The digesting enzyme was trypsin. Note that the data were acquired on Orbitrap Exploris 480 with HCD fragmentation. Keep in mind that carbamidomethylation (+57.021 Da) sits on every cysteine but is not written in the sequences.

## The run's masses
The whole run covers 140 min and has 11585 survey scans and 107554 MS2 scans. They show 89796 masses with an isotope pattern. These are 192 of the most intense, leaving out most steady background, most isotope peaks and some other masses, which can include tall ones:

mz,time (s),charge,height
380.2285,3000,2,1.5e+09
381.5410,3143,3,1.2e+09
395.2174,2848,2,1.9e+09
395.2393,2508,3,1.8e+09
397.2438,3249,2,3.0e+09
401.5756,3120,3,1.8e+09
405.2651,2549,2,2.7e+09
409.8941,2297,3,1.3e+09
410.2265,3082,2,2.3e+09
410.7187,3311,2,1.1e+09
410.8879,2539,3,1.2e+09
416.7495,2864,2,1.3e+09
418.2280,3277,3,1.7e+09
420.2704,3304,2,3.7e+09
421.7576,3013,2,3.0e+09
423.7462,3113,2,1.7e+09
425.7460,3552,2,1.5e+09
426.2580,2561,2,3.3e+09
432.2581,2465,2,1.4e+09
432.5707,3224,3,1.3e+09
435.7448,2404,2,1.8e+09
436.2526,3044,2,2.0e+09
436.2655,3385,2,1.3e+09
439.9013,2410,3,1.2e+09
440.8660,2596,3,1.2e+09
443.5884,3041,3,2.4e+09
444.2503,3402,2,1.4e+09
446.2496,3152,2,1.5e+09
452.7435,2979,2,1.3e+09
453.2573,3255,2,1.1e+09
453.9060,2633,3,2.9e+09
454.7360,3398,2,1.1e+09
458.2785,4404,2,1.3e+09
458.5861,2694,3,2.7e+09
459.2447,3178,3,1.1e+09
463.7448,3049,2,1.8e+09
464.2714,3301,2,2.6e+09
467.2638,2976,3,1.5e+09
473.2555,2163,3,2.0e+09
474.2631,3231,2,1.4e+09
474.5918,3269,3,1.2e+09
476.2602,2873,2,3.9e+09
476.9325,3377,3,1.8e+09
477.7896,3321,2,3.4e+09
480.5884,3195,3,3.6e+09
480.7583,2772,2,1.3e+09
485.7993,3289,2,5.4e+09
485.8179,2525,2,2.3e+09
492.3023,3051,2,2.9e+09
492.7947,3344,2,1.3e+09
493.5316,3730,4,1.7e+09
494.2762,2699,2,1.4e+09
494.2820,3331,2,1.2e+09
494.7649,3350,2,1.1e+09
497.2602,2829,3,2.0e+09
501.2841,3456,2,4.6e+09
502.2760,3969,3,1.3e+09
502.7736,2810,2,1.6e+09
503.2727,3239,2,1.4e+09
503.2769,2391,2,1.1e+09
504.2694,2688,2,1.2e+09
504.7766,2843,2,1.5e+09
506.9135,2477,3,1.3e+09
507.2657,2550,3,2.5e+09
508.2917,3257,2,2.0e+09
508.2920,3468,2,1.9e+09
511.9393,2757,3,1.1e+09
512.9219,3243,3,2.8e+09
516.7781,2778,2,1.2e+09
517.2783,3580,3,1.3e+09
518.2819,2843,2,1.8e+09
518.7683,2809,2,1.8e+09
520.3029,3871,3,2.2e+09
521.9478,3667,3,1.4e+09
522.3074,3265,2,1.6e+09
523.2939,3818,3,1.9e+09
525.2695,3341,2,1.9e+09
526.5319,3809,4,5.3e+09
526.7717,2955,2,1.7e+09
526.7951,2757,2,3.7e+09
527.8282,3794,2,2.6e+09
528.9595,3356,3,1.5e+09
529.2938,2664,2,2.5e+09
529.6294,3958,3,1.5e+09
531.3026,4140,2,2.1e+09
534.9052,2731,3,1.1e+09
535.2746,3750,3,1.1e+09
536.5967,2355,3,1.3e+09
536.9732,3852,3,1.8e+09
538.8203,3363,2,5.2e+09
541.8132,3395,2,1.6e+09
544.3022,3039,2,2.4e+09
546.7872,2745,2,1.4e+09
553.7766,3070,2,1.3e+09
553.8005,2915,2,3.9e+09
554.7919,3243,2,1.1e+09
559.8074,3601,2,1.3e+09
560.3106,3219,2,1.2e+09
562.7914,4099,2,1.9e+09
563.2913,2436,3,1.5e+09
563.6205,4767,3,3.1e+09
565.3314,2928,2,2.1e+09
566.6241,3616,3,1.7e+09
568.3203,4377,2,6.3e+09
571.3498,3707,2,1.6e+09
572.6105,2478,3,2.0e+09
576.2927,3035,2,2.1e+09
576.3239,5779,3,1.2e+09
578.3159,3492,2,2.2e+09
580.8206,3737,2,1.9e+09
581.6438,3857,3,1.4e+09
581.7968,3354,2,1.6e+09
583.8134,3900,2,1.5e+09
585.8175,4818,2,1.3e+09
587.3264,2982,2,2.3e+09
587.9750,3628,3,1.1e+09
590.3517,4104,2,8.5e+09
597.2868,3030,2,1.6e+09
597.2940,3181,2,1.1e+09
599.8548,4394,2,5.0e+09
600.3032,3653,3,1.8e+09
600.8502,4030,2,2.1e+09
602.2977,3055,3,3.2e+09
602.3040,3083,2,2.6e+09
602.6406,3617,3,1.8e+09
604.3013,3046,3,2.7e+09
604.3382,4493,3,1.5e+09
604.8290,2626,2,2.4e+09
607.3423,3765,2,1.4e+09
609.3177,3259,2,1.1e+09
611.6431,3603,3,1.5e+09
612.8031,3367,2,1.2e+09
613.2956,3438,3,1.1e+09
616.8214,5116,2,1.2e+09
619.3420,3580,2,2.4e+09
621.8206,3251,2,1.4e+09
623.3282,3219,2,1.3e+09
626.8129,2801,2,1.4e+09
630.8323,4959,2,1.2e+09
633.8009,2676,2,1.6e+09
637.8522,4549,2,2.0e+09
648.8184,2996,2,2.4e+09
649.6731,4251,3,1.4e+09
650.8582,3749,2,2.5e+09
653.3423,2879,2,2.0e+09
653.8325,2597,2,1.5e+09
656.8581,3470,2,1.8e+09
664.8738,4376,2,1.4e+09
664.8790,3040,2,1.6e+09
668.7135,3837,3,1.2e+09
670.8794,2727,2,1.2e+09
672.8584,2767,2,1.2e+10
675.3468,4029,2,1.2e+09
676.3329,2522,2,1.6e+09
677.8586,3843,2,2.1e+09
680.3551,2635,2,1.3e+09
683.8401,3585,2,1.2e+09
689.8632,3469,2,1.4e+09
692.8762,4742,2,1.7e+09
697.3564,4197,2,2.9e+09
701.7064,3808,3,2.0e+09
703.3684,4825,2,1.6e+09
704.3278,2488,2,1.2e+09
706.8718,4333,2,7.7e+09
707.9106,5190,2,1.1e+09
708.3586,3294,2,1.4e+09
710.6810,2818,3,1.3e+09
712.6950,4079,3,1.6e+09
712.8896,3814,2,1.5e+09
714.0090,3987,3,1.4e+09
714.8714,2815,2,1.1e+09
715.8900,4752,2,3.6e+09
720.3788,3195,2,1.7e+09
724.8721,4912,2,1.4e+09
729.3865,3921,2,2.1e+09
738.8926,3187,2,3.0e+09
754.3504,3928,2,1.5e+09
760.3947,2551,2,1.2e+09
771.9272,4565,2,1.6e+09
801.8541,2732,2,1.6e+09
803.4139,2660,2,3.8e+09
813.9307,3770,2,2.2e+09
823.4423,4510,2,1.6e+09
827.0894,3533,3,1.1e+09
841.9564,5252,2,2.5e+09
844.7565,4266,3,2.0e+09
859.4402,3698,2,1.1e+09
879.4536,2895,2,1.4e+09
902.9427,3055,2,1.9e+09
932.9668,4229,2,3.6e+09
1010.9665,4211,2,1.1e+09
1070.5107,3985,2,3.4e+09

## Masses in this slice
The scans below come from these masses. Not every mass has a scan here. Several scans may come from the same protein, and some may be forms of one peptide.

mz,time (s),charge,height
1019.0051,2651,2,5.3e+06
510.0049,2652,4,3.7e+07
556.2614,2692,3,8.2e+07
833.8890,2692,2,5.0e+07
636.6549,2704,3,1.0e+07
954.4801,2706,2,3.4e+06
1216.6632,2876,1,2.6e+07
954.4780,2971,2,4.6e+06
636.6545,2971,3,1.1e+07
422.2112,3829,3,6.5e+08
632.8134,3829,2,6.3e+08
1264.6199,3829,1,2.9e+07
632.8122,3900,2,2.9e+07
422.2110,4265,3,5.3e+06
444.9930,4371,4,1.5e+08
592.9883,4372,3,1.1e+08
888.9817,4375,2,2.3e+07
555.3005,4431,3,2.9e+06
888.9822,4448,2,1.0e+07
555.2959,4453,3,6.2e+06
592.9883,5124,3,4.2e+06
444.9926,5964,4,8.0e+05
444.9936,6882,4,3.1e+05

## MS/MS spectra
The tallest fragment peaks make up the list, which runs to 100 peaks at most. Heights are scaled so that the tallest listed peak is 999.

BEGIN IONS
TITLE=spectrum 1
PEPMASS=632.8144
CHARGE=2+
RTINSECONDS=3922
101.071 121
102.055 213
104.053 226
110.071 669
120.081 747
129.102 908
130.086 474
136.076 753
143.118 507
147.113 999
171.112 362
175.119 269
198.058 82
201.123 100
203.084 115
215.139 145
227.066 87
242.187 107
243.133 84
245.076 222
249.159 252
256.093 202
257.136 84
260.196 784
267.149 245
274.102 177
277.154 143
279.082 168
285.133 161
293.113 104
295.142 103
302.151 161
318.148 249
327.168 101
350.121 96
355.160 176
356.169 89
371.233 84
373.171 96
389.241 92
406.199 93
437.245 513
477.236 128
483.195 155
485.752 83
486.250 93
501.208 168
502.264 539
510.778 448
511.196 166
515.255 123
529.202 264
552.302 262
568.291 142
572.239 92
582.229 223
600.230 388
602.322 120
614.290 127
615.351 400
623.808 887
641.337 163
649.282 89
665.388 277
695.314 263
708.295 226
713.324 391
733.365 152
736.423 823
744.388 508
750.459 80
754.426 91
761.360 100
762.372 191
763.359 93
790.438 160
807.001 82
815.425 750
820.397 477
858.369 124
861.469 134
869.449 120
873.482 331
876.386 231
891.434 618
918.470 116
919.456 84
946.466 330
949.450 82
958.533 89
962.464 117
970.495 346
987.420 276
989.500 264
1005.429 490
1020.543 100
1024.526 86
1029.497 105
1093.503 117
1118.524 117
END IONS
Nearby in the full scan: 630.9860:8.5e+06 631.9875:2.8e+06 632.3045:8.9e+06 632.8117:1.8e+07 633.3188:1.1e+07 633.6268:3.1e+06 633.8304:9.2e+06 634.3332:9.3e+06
Matched peaks: 147.11 (y1); 260.20 (y2); 389.24 (y3); 552.30 (y4); 665.39 (y5); 736.42 (y6); 873.48 (y7); 437.25 (y7²⁺); 1020.54 (y8); 510.78 (y8²⁺); 568.29 (y9²⁺); 245.08 (b2); 529.20 (b4); 713.32 (b6); 876.39 (b7); 1005.43 (b8); 129.10 (y1-H2O); 130.09 (y1-NH3); 242.19 (y2-H2O); 371.23 (y3-H2O); 502.26 (y8-NH3²⁺); 227.07 (b2-H2O); 511.20 (b4-H2O); 582.23 (b5-H2O); 695.31 (b6-H2O); 858.37 (b7-H2O); 987.42 (b8-H2O); 102.06 (a1); 501.21 (a4); 623.81 (precursor-H2O²⁺); 215.14 (EL-CO internal); 243.13 (EL internal); 249.16 (IY-CO internal); 277.15 (IY internal); 285.13 (FH internal); 293.11 (YE internal); 356.17 (FHA internal); 406.20 (IYE internal); 477.24 (AIYE internal); 110.07 (Imm-H); 120.08 (Imm-F); 136.08 (Imm-Y)
Candidate: EDFHAIYELK [99%]

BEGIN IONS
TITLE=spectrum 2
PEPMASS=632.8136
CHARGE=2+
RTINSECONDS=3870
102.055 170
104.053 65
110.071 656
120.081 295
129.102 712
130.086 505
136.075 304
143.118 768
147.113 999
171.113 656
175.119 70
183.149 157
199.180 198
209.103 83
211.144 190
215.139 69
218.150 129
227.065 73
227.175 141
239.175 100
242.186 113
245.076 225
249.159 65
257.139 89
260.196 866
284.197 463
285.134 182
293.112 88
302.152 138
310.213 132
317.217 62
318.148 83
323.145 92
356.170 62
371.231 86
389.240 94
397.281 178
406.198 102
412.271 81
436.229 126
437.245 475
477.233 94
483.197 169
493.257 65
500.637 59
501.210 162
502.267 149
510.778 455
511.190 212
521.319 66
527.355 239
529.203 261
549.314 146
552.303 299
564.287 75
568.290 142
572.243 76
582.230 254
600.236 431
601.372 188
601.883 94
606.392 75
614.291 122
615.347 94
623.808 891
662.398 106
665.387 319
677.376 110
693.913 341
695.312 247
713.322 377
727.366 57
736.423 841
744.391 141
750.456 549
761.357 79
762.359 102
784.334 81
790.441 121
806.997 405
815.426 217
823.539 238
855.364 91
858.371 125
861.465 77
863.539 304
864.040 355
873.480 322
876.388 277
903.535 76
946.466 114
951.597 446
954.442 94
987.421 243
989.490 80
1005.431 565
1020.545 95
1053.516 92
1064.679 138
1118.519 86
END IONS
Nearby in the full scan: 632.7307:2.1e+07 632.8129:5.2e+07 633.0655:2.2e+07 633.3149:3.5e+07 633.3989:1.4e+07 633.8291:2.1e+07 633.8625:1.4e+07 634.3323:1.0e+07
Same precursor as scan 1. The peaks in common include that scan's y4, y5, y6, y7, y7²⁺, y8, y8²⁺ and y9²⁺.
Matched peaks: 147.11 (y1); 260.20 (y2); 389.24 (y3); 552.30 (y4); 665.39 (y5); 736.42 (y6); 873.48 (y7); 437.25 (y7²⁺); 1020.55 (y8); 510.78 (y8²⁺); 568.29 (y9²⁺); 245.08 (b2); 529.20 (b4); 600.24 (b5); 713.32 (b6); 876.39 (b7); 1005.43 (b8); 1118.52 (b9); 129.10 (y1-H2O); 130.09 (y1-NH3); 242.19 (y2-H2O); 371.23 (y3-H2O); 502.27 (y8-NH3²⁺); 227.07 (b2-H2O); 511.19 (b4-H2O); 582.23 (b5-H2O); 695.31 (b6-H2O); 858.37 (b7-H2O); 987.42 (b8-H2O); 102.06 (a1); 501.21 (a4); 572.24 (a5); 623.81 (precursor-H2O²⁺); 209.10 (HA internal); 257.14 (FH-CO internal); 285.13 (FH internal); 293.11 (YE internal); 356.17 (FHA internal); 406.20 (IYE internal); 477.23 (AIYE internal); 110.07 (Imm-H); 120.08 (Imm-F); 136.08 (Imm-Y)
Candidate: EDFHAIYELK [99%]
Another precursor seems to contribute: AVILLGQHIGAPAKPIVAK, 3+, precursor 632.73. Ions: 171.11 (b2); 218.15 (y2); 284.20 (b3); 317.22 (y3); 397.28 (b4); 527.36 (y5); 823.54 (y8); 951.60 (y10); 1064.68 (y11)

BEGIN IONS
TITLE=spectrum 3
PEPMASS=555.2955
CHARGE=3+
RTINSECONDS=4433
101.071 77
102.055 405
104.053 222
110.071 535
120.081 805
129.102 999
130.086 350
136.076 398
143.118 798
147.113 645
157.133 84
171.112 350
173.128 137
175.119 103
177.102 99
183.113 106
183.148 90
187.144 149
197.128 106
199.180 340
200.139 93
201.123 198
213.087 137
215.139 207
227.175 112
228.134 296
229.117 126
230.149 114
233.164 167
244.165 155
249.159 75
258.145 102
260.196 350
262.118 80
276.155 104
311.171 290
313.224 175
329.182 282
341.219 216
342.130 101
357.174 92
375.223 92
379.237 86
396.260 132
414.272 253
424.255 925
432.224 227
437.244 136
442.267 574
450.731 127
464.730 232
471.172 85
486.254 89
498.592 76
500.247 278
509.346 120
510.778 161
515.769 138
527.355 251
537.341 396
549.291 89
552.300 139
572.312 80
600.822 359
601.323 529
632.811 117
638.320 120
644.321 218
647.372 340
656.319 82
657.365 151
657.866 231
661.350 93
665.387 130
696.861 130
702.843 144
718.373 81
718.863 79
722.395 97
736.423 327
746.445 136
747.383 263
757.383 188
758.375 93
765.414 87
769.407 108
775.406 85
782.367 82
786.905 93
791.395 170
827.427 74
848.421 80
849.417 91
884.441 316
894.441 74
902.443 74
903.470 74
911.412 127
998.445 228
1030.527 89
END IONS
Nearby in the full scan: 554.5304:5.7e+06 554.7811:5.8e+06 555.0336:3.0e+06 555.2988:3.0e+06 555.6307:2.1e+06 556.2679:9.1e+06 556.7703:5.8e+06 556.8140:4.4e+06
Against scan 1, the neutral mass is about 399.25 Da heavier. Recurring here: scan 1's y1, y2, y4, y5, y6, y7²⁺ and y8²⁺. Shifted by that mass: that scan's b2 to 644.32 (b6 here).
Matched peaks: 147.11 (y1); 260.20 (y2); 552.30 (y4); 665.39 (y5); 736.42 (y6); 437.24 (y7²⁺); 510.78 (y8²⁺); 632.81 (y10²⁺); 696.86 (y11²⁺); 747.38 (y12²⁺); 498.59 (y12³⁺); 171.11 (b2); 644.32 (b6); 791.40 (b7); 464.73 (b8²⁺); 500.25 (b9²⁺); 638.32 (b11²⁺); 702.84 (b12²⁺); 129.10 (y1-H2O); 130.09 (y1-NH3); 647.37 (y5-H2O); 143.12 (a2); 244.17 (a3); 549.29 (precursor-H2O³⁺); 102.06 (Imm-E); 110.07 (Imm-H); 120.08 (Imm-F); 136.08 (Imm-Y)
Candidate: GLTKEDFHAIYELK [99%]

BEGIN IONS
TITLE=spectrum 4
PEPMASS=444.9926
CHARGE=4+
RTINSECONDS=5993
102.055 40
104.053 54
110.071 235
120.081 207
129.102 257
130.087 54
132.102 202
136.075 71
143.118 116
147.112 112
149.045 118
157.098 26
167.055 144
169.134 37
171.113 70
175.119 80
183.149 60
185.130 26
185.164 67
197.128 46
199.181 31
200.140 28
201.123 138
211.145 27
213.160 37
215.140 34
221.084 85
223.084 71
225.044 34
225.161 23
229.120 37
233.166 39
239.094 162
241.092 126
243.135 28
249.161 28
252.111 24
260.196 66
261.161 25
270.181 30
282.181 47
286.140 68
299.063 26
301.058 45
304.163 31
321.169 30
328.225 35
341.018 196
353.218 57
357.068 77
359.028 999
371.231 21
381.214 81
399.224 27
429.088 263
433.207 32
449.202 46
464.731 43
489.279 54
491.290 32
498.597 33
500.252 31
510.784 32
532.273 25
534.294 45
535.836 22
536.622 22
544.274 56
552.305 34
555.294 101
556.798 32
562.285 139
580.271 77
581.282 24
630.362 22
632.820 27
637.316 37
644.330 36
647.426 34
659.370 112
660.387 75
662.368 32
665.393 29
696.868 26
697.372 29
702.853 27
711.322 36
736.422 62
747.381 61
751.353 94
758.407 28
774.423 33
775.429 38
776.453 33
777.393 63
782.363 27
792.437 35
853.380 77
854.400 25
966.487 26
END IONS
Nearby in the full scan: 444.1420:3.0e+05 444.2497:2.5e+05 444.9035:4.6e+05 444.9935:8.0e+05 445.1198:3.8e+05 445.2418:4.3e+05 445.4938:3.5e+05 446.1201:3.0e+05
Relative to scan 3, the neutral mass is about 113.08 Da heavier. Shared peaks include that scan's y4, y5, y6, y8²⁺, y10²⁺, y11²⁺, y12²⁺ and y12³⁺. Shifted by that mass, divided by the ion's charge: that scan's b9²⁺ to 556.80 (b10²⁺ here).
Matched peaks: 147.11 (y1); 260.20 (y2); 552.31 (y4); 665.39 (y5); 736.42 (y6); 510.78 (y8²⁺); 632.82 (y10²⁺); 696.87 (y11²⁺); 747.38 (y12²⁺); 498.60 (y12³⁺); 555.29 (y14³⁺); 171.11 (b2); 556.80 (b10²⁺); 129.10 (y1-H2O); 130.09 (y1-NH3); 371.23 (y3-H2O); 534.29 (y4-H2O); 143.12 (a2); 102.06 (Imm-E); 110.07 (Imm-H); 120.08 (Imm-F); 136.08 (Imm-Y); 697.37 (y11²⁺+i)
Candidate: LGLTKEDFHAIYELK [99%]
Another precursor seems to contribute: EGVIYPVL, 2+, precursor 445.25. Ions: 132.10 (y1); 286.14 (b3); 328.23 (y3); 399.22 (b4); 491.29 (y4); 562.29 (b5); 758.41 (b7)

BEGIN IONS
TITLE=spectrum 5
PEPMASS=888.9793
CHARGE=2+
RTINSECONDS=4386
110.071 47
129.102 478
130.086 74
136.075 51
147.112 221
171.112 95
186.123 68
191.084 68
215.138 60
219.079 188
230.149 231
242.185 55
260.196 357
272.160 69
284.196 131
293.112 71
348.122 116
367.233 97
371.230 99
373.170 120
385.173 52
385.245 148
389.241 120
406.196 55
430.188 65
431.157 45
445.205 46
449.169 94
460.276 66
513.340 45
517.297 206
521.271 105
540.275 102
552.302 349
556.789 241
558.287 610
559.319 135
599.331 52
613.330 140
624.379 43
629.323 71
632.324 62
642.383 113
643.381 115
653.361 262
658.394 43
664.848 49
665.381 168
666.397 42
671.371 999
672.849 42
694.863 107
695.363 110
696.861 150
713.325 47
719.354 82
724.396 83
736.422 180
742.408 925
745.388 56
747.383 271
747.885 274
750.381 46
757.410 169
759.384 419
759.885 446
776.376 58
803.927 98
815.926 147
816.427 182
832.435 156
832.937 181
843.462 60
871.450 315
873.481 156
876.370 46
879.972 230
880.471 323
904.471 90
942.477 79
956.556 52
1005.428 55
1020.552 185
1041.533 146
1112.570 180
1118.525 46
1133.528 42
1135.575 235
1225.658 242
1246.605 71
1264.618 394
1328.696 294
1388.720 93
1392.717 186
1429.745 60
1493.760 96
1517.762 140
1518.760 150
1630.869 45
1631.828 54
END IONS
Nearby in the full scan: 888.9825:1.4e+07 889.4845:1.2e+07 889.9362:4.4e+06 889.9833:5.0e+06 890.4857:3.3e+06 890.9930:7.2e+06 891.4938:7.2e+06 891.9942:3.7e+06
Same neutral mass as scan 4, at another charge, but 27 min earlier. The peaks in common include that scan's b10²⁺, y1, y2, y4, y5, y6, y11²⁺ and y12²⁺.
Matched peaks: 147.11 (y1); 260.20 (y2); 389.24 (y3); 552.30 (y4); 665.38 (y5); 736.42 (y6); 873.48 (y7); 1020.55 (y8); 1135.58 (y9); 1264.62 (y10); 1392.72 (y11); 696.86 (y11²⁺); 1493.76 (y12); 747.38 (y12²⁺); 803.93 (y13²⁺); 832.44 (y14²⁺); 171.11 (b2); 284.20 (b3); 385.25 (b4); 513.34 (b5); 642.38 (b6); 757.41 (b7); 904.47 (b8); 1041.53 (b9); 521.27 (b9²⁺); 1112.57 (b10); 556.79 (b10²⁺); 1225.66 (b11); 613.33 (b11²⁺); 1388.72 (b12); 694.86 (b12²⁺); 1517.76 (b13); 759.38 (b13²⁺); 815.93 (b14²⁺); 129.10 (y1-H2O); 130.09 (y1-NH3); 242.19 (y2-H2O); 371.23 (y3-H2O); 1246.61 (y10-H2O); 367.23 (b4-H2O); 750.38 (b13-H2O²⁺); 879.97 (precursor-H2O²⁺); 880.47 (precursor-NH3²⁺); 215.14 (LT internal); 230.15 (TK internal); 272.16 (GLT internal); 293.11 (YE internal); 373.17 (KED internal); 406.20 (IYE internal); 110.07 (Imm-H); 136.08 (Imm-Y); 695.36 (b12²⁺+i); 747.89 (y12²⁺+i); 759.89 (b13²⁺+i); 816.43 (b14²⁺+i); 832.94 (y14²⁺+i); 1518.76 (b13+i)
Candidate: LGLTKEDFHAIYELK [99%]
Another precursor seems to contribute: M(+15.99)AETPSGMLNAVGLQNK, 2+, precursor 888.93. Ions: 219.08 (b2); 348.12 (b3); 449.17 (b4); 559.32 (y5); 843.46 (y8); 956.56 (y9); 1328.70 (y13); 1429.75 (y14)

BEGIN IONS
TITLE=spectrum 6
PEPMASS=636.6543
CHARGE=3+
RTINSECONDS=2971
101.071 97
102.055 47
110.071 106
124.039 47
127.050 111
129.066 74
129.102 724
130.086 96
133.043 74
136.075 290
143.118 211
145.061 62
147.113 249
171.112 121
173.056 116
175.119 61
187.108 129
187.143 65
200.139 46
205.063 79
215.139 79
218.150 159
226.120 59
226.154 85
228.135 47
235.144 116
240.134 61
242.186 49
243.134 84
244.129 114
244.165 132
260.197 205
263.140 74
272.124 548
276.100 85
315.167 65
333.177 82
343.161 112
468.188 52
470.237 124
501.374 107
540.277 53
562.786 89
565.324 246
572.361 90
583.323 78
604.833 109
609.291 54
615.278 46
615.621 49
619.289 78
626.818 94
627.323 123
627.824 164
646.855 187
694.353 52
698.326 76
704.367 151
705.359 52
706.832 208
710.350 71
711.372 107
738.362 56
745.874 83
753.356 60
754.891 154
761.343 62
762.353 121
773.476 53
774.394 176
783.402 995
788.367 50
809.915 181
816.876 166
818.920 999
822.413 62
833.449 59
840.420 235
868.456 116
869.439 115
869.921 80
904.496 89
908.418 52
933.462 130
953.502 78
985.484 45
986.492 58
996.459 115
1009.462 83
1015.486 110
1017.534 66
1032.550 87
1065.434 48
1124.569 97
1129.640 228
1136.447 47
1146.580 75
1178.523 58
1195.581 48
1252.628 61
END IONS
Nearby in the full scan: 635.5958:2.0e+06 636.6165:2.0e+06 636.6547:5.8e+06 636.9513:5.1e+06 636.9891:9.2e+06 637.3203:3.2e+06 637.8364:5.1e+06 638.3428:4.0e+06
Matched peaks: 147.11 (y1); 260.20 (y2); 501.37 (y4); 833.45 (y7); 904.50 (y8); 1129.64 (y10); 565.32 (y10²⁺); 646.86 (y11²⁺); 704.37 (y12²⁺); 754.89 (y13²⁺); 783.40 (y14²⁺); 818.92 (y15²⁺); 868.46 (y16²⁺); 173.06 (b2); 272.12 (b3); 343.16 (b4); 129.10 (y1-H2O); 130.09 (y1-NH3); 242.19 (y2-H2O); 774.39 (y14-H2O²⁺); 809.92 (y15-H2O²⁺); 145.06 (a2); 244.13 (a3); 315.17 (a4); 143.12 (VA-CO internal); 171.11 (VA internal); 200.14 (KA internal); 226.15 (PK internal); 228.14 (VAG internal); 133.04 (Imm-C(cam)); 136.08 (Imm-Y)
Candidate: GDVAGTDYPKACGDLKLK [99%]
Another precursor seems to contribute: AGM(+15.99)GYCGAGNIEQLHDAK, 3+, precursor 636.62. Ions: 129.07 (b2); 218.15 (y2); 276.10 (b3); 333.18 (y3); 470.24 (y4); 583.32 (y5); 840.42 (y7); 953.50 (y8); 1124.57 (y10); 1252.63 (y12)

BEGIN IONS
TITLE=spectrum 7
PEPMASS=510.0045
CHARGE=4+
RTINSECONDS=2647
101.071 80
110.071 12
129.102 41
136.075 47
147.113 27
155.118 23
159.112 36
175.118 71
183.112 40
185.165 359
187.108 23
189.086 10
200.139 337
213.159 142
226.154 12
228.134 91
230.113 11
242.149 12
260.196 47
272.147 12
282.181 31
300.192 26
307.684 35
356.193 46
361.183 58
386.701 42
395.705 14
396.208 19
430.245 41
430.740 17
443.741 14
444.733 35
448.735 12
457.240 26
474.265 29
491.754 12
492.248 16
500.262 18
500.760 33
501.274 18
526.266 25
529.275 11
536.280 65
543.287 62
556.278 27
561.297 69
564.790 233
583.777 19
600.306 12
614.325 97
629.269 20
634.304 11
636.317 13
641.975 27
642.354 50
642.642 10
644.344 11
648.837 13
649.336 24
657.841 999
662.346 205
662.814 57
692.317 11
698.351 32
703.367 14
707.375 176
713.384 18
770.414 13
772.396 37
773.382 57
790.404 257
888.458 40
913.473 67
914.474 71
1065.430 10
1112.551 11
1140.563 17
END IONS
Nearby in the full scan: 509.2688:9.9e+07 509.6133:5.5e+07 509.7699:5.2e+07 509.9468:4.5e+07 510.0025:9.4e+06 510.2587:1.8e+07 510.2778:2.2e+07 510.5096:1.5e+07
Matched peaks: 147.11 (y1); 260.20 (y2); 396.21 (y7²⁺); 888.46 (y8); 444.73 (y8²⁺); 526.27 (y9²⁺); 583.78 (y10²⁺); 634.30 (y11²⁺); 662.81 (y12²⁺); 641.98 (y18³⁺); 543.29 (b5); 272.15 (b5²⁺); 642.35 (b6); 770.41 (b8); 129.10 (y1-H2O); 136.08 (Imm-Y)
Candidate: ITRGDVAGTDYPKACGDLK [90%]
Another precursor seems to contribute: NLQTSLGER, 2+, precursor 509.27. Ions: 175.12 (y1); 228.13 (b2); 356.19 (b3); 361.18 (y3); 457.24 (b4); 474.27 (y4); 561.30 (y5); 662.35 (y6); 790.40 (y7)

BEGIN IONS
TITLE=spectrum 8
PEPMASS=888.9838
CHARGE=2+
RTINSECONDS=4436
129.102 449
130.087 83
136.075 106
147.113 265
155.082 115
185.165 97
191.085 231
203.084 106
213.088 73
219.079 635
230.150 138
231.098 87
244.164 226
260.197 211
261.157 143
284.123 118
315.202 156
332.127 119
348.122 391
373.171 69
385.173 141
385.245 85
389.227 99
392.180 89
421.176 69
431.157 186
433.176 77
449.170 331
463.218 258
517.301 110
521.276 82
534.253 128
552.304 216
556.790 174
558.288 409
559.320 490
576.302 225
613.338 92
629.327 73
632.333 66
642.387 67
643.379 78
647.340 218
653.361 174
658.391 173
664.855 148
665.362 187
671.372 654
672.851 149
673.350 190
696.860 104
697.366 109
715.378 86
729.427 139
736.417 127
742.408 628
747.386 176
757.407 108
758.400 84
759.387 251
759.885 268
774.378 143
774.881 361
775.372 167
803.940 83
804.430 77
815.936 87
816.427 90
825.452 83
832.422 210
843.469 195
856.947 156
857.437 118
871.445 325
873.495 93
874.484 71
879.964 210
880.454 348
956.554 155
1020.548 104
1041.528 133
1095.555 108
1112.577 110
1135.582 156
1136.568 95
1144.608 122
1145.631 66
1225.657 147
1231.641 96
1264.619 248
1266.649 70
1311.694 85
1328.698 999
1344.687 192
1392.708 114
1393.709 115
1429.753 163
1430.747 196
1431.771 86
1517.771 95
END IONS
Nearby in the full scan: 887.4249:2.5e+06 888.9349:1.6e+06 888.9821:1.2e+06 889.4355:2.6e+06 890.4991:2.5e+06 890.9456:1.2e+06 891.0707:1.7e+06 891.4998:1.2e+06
Same precursor as scan 5. The peaks in common include scan 5's y8, y9, y10, y11, y11²⁺, y12²⁺, y13²⁺ and y14²⁺.
Matched peaks: 147.11 (y1); 260.20 (y2); 552.30 (y4); 736.42 (y6); 873.50 (y7); 1020.55 (y8); 1135.58 (y9); 1264.62 (y10); 1392.71 (y11); 696.86 (y11²⁺); 747.39 (y12²⁺); 803.94 (y13²⁺); 832.42 (y14²⁺); 385.25 (b4); 642.39 (b6); 757.41 (b7); 1041.53 (b9); 521.28 (b9²⁺); 1112.58 (b10); 556.79 (b10²⁺); 1225.66 (b11); 613.34 (b11²⁺); 1517.77 (b13); 759.39 (b13²⁺); 815.94 (b14²⁺); 129.10 (y1-H2O); 130.09 (y1-NH3); 1095.56 (b10-NH3); 879.96 (precursor-H2O²⁺); 880.45 (precursor-NH3²⁺); 373.17 (KED internal); 136.08 (Imm-Y); 697.37 (y11²⁺+i); 759.89 (b13²⁺+i); 1393.71 (y11+i)
Candidate: LGLTKEDFHAIYELK [99%]
Another precursor seems to contribute: M(+15.99)AETPSGMLNAVGLQNK, 2+, precursor 888.93. Ions: 219.08 (b2); 261.16 (y2); 348.12 (b3); 449.17 (b4); 559.32 (y5); 658.39 (y6); 729.43 (y7); 843.47 (y8); 956.55 (y9); 1144.61 (y11); 1231.64 (y12); 1328.70 (y13); 1429.75 (y14)

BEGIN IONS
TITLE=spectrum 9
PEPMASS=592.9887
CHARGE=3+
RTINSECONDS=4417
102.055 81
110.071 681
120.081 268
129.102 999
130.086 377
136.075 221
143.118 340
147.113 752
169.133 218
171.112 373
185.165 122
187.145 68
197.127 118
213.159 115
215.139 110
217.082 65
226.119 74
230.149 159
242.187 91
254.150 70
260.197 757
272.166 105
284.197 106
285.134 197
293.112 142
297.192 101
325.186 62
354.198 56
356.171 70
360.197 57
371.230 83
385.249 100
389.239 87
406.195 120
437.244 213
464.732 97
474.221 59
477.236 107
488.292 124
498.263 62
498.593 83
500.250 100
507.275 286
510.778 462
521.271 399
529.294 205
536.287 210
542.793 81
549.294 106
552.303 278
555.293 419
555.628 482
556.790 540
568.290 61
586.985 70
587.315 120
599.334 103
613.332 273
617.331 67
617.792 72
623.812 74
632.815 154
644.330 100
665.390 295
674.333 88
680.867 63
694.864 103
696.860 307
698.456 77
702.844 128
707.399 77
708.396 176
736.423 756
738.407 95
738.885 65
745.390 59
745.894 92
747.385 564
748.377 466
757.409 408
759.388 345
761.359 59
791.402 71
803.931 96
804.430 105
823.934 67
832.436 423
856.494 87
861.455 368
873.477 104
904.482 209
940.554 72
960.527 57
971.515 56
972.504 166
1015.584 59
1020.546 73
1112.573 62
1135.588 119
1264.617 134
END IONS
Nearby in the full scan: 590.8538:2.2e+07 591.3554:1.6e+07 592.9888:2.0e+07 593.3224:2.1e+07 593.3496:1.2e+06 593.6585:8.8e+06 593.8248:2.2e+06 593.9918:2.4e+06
The same neutral mass as scan 5, in a different charge state. Recurring here: scan 5's y7, y8, y9, y10, y11²⁺, y12²⁺, y13²⁺ and y14²⁺.
Matched peaks: 147.11 (y1); 260.20 (y2); 389.24 (y3); 552.30 (y4); 665.39 (y5); 736.42 (y6); 873.48 (y7); 437.24 (y7²⁺); 1020.55 (y8); 510.78 (y8²⁺); 1135.59 (y9); 568.29 (y9²⁺); 1264.62 (y10); 632.82 (y10²⁺); 696.86 (y11²⁺); 747.39 (y12²⁺); 498.59 (y12³⁺); 803.93 (y13²⁺); 536.29 (y13³⁺); 832.44 (y14²⁺); 555.29 (y14³⁺); 171.11 (b2); 284.20 (b3); 385.25 (b4); 757.41 (b7); 904.48 (b8); 521.27 (b9²⁺); 1112.57 (b10); 556.79 (b10²⁺); 613.33 (b11²⁺); 694.86 (b12²⁺); 759.39 (b13²⁺); 129.10 (y1-H2O); 130.09 (y1-NH3); 242.19 (y2-H2O); 371.23 (y3-H2O); 623.81 (y10-H2O²⁺); 143.12 (a2); 586.99 (precursor-H2O³⁺); 587.32 (precursor-NH3³⁺); 187.15 (LT-CO internal); 197.13 (LT-H2O internal); 215.14 (LT internal); 230.15 (TK internal); 285.13 (FH internal); 293.11 (YE internal); 356.17 (FHA internal); 406.20 (IYE internal); 474.22 (TKED internal); 477.24 (AIYE internal); 102.06 (Imm-E); 110.07 (Imm-H); 120.08 (Imm-F); 136.08 (Imm-Y); 555.63 (y14³⁺+i); 804.43 (y13²⁺+i)
Candidate: LGLTKEDFHAIYELK [99%]
Another precursor seems to contribute: AGPVLMEPIMK, 2+, precursor 593.32. Ions: 226.12 (b3); 325.19 (b4); 488.29 (y4); 617.33 (y5); 748.38 (y6); 861.46 (y7); 960.53 (y8)

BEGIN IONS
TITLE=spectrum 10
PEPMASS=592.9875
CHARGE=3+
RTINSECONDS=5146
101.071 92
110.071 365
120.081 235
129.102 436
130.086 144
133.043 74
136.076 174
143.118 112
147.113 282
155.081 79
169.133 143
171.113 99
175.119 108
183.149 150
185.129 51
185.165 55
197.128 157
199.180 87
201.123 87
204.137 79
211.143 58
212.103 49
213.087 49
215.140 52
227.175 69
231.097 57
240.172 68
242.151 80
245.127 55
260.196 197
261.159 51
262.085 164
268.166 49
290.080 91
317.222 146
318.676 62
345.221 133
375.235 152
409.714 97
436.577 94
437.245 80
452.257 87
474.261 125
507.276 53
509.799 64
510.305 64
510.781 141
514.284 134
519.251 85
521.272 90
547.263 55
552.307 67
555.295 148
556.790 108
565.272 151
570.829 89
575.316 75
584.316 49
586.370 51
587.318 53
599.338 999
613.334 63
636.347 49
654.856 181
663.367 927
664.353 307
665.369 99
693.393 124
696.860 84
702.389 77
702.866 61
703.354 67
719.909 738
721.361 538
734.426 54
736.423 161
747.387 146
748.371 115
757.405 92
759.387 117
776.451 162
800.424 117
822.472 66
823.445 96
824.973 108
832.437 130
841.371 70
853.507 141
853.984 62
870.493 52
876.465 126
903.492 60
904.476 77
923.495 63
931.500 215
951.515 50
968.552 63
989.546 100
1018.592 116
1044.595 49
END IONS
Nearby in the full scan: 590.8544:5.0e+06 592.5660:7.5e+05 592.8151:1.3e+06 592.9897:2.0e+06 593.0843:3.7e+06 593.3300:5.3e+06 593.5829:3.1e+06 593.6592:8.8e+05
The same neutral mass as scan 4, at another charge, but 14 min earlier. The peaks in common include scan 4's y1, y2, y4, y6, y8²⁺, y11²⁺, y12²⁺ and y14³⁺.
Matched peaks: 147.11 (y1); 260.20 (y2); 552.31 (y4); 736.42 (y6); 437.25 (y7²⁺); 510.78 (y8²⁺); 696.86 (y11²⁺); 747.39 (y12²⁺); 832.44 (y14²⁺); 555.30 (y14³⁺); 171.11 (b2); 757.41 (b7); 904.48 (b8); 521.27 (b9²⁺); 556.79 (b10²⁺); 613.33 (b11²⁺); 759.39 (b13²⁺); 129.10 (y1-H2O); 130.09 (y1-NH3); 143.12 (a2); 587.32 (precursor-NH3³⁺); 110.07 (Imm-H); 120.08 (Imm-F); 136.08 (Imm-Y)
Candidate: LGLTKEDFHAIYELK [99%]
Another precursor seems to contribute: LGHADAVGPILQGIARPVNDLSR, 4+, precursor 593.08. Ions: 175.12 (y1); 375.24 (y3); 565.27 (b6); 721.36 (b8); 800.42 (y7); 931.50 (b10)

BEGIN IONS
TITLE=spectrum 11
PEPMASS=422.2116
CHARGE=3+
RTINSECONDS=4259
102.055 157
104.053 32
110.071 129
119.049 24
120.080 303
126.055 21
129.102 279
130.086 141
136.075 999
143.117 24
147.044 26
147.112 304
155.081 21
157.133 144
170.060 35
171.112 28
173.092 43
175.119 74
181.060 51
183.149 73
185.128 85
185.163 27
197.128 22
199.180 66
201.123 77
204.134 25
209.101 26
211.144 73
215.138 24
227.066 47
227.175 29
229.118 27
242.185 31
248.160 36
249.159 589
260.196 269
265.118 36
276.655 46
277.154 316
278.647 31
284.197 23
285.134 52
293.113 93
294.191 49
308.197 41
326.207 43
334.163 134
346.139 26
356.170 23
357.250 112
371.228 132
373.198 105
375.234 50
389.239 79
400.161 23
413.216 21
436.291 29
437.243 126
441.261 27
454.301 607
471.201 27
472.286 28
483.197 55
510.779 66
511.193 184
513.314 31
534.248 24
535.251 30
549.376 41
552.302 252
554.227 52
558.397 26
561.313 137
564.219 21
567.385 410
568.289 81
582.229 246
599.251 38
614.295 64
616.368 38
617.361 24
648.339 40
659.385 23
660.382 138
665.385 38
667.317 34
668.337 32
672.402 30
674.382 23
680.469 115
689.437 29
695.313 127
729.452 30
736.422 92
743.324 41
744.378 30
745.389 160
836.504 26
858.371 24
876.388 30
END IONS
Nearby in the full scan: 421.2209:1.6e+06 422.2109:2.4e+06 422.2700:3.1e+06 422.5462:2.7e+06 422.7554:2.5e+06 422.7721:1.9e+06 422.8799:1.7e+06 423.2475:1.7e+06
The same neutral mass as scan 2, at another charge, but 6 min later. The peaks in common include that scan's y2, y3, y4, y5, y6, y7²⁺, y8²⁺ and y9²⁺.
Matched peaks: 147.11 (y1); 260.20 (y2); 389.24 (y3); 552.30 (y4); 276.66 (y4²⁺); 665.39 (y5); 736.42 (y6); 437.24 (y7²⁺); 510.78 (y8²⁺); 568.29 (y9²⁺); 876.39 (b7); 129.10 (y1-H2O); 130.09 (y1-NH3); 242.19 (y2-H2O); 371.23 (y3-H2O); 227.07 (b2-H2O); 511.19 (b4-H2O); 582.23 (b5-H2O); 695.31 (b6-H2O); 858.37 (b7-H2O); 102.06 (a1); 157.13 (AI-CO internal); 185.13 (AI internal); 209.10 (HA internal); 265.12 (YE-CO internal); 285.13 (FH internal); 293.11 (YE internal); 356.17 (FHA internal); 400.16 (DFH internal); 471.20 (DFHA internal); 110.07 (Imm-H); 120.08 (Imm-F); 136.08 (Imm-Y)
Candidate: EDFHAIYELK [99%]
Another precursor seems to contribute: YLLPPLK, 2+, precursor 422.27. Ions: 277.15 (b2); 357.25 (y3); 454.30 (y4); 567.39 (y5); 680.47 (y6)

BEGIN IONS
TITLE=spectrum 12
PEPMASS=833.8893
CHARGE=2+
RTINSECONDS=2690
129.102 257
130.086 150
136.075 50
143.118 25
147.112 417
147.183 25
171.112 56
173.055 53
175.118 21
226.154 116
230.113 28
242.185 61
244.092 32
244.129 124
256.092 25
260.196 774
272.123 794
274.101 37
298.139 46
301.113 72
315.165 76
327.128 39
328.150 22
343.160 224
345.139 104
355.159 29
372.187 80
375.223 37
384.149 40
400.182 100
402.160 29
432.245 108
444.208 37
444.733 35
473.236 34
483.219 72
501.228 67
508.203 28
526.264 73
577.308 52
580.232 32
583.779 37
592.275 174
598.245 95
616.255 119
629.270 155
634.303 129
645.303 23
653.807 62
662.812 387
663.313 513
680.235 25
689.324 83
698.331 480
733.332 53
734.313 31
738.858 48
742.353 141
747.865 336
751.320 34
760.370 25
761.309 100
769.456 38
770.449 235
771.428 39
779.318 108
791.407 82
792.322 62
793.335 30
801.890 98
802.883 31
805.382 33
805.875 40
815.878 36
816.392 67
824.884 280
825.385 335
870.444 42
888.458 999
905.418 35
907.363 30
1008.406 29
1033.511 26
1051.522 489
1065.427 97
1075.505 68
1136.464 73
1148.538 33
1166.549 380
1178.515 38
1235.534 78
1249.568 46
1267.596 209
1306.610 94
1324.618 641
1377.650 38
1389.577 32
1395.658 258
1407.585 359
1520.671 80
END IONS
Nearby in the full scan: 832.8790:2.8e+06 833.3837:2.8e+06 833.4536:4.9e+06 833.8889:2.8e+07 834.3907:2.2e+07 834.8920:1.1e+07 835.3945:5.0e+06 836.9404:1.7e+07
Against scan 6, the neutral mass is about 241.18 Da lighter. The peaks in common include that scan's b2, b3, b4, y1 and y2. Moved by the same mass, divided by the ion's charge: scan 6's y7 to 592.28 (y5 here), y8 to 663.31 (y6 here), y10 to 888.46 (y8 here), y10²⁺ to 444.73 (y8²⁺ here), y11²⁺ to 526.26 (y9²⁺ here).
Matched peaks: 147.11 (y1); 260.20 (y2); 375.22 (y3); 432.25 (y4); 592.28 (y5); 663.31 (y6); 791.41 (y7); 888.46 (y8); 444.73 (y8²⁺); 1051.52 (y9); 526.26 (y9²⁺); 1166.55 (y10); 583.78 (y10²⁺); 1267.60 (y11); 634.30 (y11²⁺); 1324.62 (y12); 662.81 (y12²⁺); 1395.66 (y13); 698.33 (y13²⁺); 747.87 (y14²⁺); 805.38 (y15²⁺); 173.06 (b2); 272.12 (b3); 343.16 (b4); 400.18 (b5); 501.23 (b6); 616.26 (b7); 779.32 (b8); 1075.51 (b11); 1235.53 (b12); 1407.59 (b14); 1520.67 (b15); 129.10 (y1-H2O); 130.09 (y1-NH3); 242.19 (y2-H2O); 645.30 (y6-H2O); 870.44 (y8-H2O); 1033.51 (y9-H2O); 1148.54 (y10-H2O); 1306.61 (y12-H2O); 653.81 (y12-H2O²⁺); 1377.65 (y13-H2O); 689.32 (y13-H2O²⁺); 738.86 (y14-H2O²⁺); 483.22 (b6-H2O); 598.25 (b7-H2O); 761.31 (b8-H2O); 1389.58 (b14-H2O); 244.13 (a3); 315.17 (a4); 372.19 (a5); 473.24 (a6); 751.32 (a8); 824.88 (precursor-H2O²⁺); 143.12 (VA-CO internal); 171.11 (VA internal); 226.15 (PK internal); 230.11 (AGT internal); 256.09 (GTD-H2O internal); 274.10 (GTD internal); 345.14 (AGTD internal); 629.27 (PKACGD internal); 136.08 (Imm-Y); 825.39 (precursor-H2O²⁺+i)
Candidate: GDVAGTDYPKACGDLK [99%]

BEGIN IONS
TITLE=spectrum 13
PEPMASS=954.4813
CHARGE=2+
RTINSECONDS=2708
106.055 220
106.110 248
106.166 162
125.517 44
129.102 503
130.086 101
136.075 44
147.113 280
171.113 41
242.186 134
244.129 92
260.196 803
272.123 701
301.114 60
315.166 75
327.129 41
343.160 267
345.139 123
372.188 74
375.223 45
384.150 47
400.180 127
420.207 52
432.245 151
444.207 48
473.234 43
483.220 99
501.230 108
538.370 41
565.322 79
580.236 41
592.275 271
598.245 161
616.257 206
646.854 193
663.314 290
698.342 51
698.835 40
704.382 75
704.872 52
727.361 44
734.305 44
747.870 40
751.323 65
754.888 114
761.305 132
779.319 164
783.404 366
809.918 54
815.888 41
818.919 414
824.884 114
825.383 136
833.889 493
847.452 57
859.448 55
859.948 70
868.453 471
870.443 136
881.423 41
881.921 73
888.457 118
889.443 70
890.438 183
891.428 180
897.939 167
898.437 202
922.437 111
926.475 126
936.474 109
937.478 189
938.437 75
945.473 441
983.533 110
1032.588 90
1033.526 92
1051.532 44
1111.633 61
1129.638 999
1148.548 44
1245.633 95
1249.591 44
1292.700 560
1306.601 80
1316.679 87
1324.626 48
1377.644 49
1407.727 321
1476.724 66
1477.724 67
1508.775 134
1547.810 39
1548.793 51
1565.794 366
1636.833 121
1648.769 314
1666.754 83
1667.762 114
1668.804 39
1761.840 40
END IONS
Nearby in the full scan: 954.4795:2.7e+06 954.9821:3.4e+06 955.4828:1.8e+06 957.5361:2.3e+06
Same neutral mass as scan 6, at another charge, but 4 min earlier. Shared peaks include that scan's y2, y10, y10²⁺, y11²⁺, y13²⁺, y14²⁺, y15²⁺ and y16²⁺.
Matched peaks: 147.11 (y1); 260.20 (y2); 1032.59 (y9); 1129.64 (y10); 565.32 (y10²⁺); 1292.70 (y11); 646.85 (y11²⁺); 1407.73 (y12); 1508.78 (y13); 754.89 (y13²⁺); 1565.79 (y14); 783.40 (y14²⁺); 1636.83 (y15); 818.92 (y15²⁺); 868.45 (y16²⁺); 272.12 (b3); 343.16 (b4); 400.18 (b5); 501.23 (b6); 616.26 (b7); 779.32 (b8); 1648.77 (b16); 824.88 (b16²⁺); 1761.84 (b17); 881.42 (b17²⁺); 129.10 (y1-H2O); 130.09 (y1-NH3); 242.19 (y2-H2O); 1111.63 (y10-H2O); 809.92 (y15-H2O²⁺); 859.45 (y16-H2O²⁺); 859.95 (y16-NH3²⁺); 483.22 (b6-H2O); 598.25 (b7-H2O); 761.31 (b8-H2O); 244.13 (a3); 315.17 (a4); 372.19 (a5); 473.23 (a6); 751.32 (a8); 945.47 (precursor-H2O²⁺); 171.11 (VA internal); 345.14 (AGTD internal); 136.08 (Imm-Y); 825.38 (b16²⁺+i); 881.92 (b17²⁺+i)
Candidate: GDVAGTDYPKACGDLKLK [99%]

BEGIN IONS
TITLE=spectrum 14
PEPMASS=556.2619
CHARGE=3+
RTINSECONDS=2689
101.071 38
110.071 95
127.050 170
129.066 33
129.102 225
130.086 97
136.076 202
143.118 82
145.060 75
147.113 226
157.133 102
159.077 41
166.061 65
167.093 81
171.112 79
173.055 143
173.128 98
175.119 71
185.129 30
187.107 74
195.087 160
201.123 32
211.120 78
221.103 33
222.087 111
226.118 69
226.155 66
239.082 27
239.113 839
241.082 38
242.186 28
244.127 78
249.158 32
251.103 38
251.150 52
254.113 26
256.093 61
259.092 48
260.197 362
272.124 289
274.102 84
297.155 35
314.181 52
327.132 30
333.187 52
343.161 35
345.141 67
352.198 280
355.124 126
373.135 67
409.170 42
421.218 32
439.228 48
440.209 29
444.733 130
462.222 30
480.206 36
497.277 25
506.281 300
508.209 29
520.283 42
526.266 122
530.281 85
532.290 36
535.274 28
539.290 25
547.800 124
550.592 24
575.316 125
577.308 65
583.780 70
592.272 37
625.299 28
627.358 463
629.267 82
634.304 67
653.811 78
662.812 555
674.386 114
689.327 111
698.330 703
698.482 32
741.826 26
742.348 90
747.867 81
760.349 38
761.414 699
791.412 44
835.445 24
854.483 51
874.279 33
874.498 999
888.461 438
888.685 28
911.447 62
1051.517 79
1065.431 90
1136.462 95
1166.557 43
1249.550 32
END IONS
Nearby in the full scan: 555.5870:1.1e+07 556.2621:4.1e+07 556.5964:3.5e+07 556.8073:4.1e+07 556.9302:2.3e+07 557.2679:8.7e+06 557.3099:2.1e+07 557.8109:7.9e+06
The same neutral mass as scan 12, in a different charge state and at about the same time. Recurring here: scan 12's y9, y9²⁺, y10, y10²⁺, y11²⁺, y12²⁺, y13²⁺ and y14²⁺.
Matched peaks: 147.11 (y1); 260.20 (y2); 592.27 (y5); 791.41 (y7); 888.46 (y8); 444.73 (y8²⁺); 1051.52 (y9); 526.27 (y9²⁺); 1166.56 (y10); 583.78 (y10²⁺); 634.30 (y11²⁺); 662.81 (y12²⁺); 698.33 (y13²⁺); 747.87 (y14²⁺); 173.06 (b2); 272.12 (b3); 343.16 (b4); 129.10 (y1-H2O); 130.09 (y1-NH3); 242.19 (y2-H2O); 625.30 (y11-H2O²⁺); 653.81 (y12-H2O²⁺); 689.33 (y13-H2O²⁺); 254.11 (b3-H2O); 145.06 (a2); 244.13 (a3); 550.59 (precursor-NH3³⁺); 256.09 (GTD-H2O internal); 274.10 (GTD internal); 345.14 (AGTD internal); 629.27 (PKACGD internal); 136.08 (Imm-Y)
Candidate: GDVAGTDYPKACGDLK [99%]
Another precursor seems to contribute: THLSVLEASR, 2+, precursor 556.81. Ions: 175.12 (y1); 239.11 (b2); 333.19 (y3); 352.20 (b3); 439.23 (b4); 575.32 (y5); 674.39 (y6); 761.41 (y7); 874.50 (y8)

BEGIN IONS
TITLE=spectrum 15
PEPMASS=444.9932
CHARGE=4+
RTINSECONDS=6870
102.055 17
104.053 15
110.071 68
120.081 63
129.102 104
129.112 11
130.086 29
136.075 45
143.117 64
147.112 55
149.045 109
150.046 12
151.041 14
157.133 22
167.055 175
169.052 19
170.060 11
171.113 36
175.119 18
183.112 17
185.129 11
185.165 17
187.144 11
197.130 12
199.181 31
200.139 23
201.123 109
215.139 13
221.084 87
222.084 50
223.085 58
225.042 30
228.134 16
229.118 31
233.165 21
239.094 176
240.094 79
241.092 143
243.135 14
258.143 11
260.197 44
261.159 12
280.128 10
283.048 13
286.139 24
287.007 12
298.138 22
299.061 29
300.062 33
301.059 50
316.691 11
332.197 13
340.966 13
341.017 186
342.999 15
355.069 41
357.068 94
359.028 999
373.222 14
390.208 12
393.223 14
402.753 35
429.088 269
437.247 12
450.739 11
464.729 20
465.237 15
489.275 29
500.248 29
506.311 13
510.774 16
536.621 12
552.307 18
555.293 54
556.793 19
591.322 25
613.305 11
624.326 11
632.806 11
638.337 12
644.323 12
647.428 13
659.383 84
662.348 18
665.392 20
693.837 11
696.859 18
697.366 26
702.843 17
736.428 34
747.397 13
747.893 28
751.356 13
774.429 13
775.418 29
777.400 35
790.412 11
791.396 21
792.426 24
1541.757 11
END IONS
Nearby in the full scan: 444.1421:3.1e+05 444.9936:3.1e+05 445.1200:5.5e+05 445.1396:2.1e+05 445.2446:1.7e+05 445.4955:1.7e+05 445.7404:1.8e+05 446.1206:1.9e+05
The same neutral mass as scan 5, at another charge, but 41 min later. The peaks in common include that scan's b10²⁺, y1, y2, y4, y5, y6, y11²⁺ and y12²⁺.
Matched peaks: 147.11 (y1); 260.20 (y2); 552.31 (y4); 665.39 (y5); 736.43 (y6); 437.25 (y7²⁺); 510.77 (y8²⁺); 632.81 (y10²⁺); 696.86 (y11²⁺); 747.40 (y12²⁺); 555.29 (y14³⁺); 171.11 (b2); 556.79 (b10²⁺); 129.10 (y1-H2O); 130.09 (y1-NH3); 143.12 (a2); 102.06 (Imm-E); 110.07 (Imm-H); 120.08 (Imm-F); 136.08 (Imm-Y); 697.37 (y11²⁺+i)
Candidate: LGLTKEDFHAIYELK [90%]

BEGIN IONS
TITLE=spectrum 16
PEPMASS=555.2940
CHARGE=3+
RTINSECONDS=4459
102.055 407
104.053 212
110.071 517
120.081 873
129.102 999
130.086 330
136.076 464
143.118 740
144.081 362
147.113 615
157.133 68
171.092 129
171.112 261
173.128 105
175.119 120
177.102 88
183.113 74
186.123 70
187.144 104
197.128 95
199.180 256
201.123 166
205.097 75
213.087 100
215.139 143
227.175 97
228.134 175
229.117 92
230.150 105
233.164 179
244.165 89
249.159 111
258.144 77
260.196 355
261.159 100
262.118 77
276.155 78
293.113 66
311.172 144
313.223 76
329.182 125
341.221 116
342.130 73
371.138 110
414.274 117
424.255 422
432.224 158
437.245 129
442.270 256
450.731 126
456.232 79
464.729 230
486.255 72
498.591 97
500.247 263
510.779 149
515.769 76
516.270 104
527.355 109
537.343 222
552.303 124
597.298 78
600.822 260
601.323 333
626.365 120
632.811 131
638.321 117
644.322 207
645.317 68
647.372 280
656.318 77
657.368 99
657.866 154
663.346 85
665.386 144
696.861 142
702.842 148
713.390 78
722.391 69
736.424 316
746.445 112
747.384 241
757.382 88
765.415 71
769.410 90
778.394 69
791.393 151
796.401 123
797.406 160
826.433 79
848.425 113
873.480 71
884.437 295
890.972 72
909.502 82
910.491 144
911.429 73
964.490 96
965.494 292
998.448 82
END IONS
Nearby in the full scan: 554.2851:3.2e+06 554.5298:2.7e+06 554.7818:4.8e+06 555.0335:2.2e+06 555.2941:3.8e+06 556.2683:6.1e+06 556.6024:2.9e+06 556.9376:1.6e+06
Same precursor as scan 3 and at about the same time. Recurring here: scan 3's y5, y6, y7²⁺, y8²⁺, y10²⁺, y11²⁺, y12²⁺ and y12³⁺.
Matched peaks: 147.11 (y1); 260.20 (y2); 552.30 (y4); 665.39 (y5); 736.42 (y6); 873.48 (y7); 437.25 (y7²⁺); 510.78 (y8²⁺); 632.81 (y10²⁺); 696.86 (y11²⁺); 747.38 (y12²⁺); 498.59 (y12³⁺); 171.11 (b2); 644.32 (b6); 791.39 (b7); 464.73 (b8²⁺); 500.25 (b9²⁺); 638.32 (b11²⁺); 702.84 (b12²⁺); 129.10 (y1-H2O); 130.09 (y1-NH3); 647.37 (y5-H2O); 911.43 (b8-NH3); 143.12 (a2); 244.17 (a3); 187.14 (LT-CO internal); 197.13 (LT-H2O internal); 215.14 (LT internal); 230.15 (TK internal); 258.14 (KE internal); 293.11 (YE internal); 102.06 (Imm-E); 110.07 (Imm-H); 120.08 (Imm-F); 136.08 (Imm-Y)
Candidate: GLTKEDFHAIYELK [99%]

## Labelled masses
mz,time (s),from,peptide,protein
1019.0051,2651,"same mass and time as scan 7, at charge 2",ITRGDVAGTDYPKACGDLK,DUF4988 domain-containing protein (A0A412P9Z9)
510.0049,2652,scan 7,ITRGDVAGTDYPKACGDLK,DUF4988 domain-containing protein (A0A412P9Z9)
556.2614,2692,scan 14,GDVAGTDYPKACGDLK,DUF4988 domain-containing protein (A0A412P9Z9)
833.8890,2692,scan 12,GDVAGTDYPKACGDLK,DUF4988 domain-containing protein (A0A412P9Z9)
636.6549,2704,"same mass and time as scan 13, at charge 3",GDVAGTDYPKACGDLKLK,DUF4988 domain-containing protein (A0A412P9Z9)
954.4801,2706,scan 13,GDVAGTDYPKACGDLKLK,DUF4988 domain-containing protein (A0A412P9Z9)
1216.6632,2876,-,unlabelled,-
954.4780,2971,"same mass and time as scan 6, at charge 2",GDVAGTDYPKACGDLKLK,DUF4988 domain-containing protein (A0A412P9Z9)
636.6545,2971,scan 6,GDVAGTDYPKACGDLKLK,DUF4988 domain-containing protein (A0A412P9Z9)
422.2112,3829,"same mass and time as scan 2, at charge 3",EDFHAIYELK,DUF4988 domain-containing protein (A0A412P9Z9)
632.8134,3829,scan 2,EDFHAIYELK,DUF4988 domain-containing protein (A0A412P9Z9)
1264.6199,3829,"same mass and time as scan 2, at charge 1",EDFHAIYELK,DUF4988 domain-containing protein (A0A412P9Z9)
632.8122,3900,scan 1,EDFHAIYELK,DUF4988 domain-containing protein (A0A412P9Z9)
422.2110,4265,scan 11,EDFHAIYELK,DUF4988 domain-containing protein (A0A412P9Z9)
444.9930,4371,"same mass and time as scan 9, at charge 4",LGLTKEDFHAIYELK,DUF4988 domain-containing protein (A0A412P9Z9)
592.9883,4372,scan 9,LGLTKEDFHAIYELK,DUF4988 domain-containing protein (A0A412P9Z9)
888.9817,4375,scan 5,LGLTKEDFHAIYELK,DUF4988 domain-containing protein (A0A412P9Z9)
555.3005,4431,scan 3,GLTKEDFHAIYELK,DUF4988 domain-containing protein (A0A412P9Z9)
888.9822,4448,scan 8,LGLTKEDFHAIYELK,DUF4988 domain-containing protein (A0A412P9Z9)
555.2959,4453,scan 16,GLTKEDFHAIYELK,DUF4988 domain-containing protein (A0A412P9Z9)
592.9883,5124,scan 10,LGLTKEDFHAIYELK,DUF4988 domain-containing protein (A0A412P9Z9)
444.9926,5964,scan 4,LGLTKEDFHAIYELK,DUF4988 domain-containing protein (A0A412P9Z9)
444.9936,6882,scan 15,LGLTKEDFHAIYELK,DUF4988 domain-containing protein (A0A412P9Z9)

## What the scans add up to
- Scans 1, 2, 3, 4, 5, 6, 7, 8, 9, 10, 11, 12, 13, 14, 15 and 16: 6 peptides of DUF4988 domain-containing protein (DWX27_08200, A0A412P9Z9, Bacteroides intestinalis). These scans cover residues 507-527 and 548-562 of its 963 residues.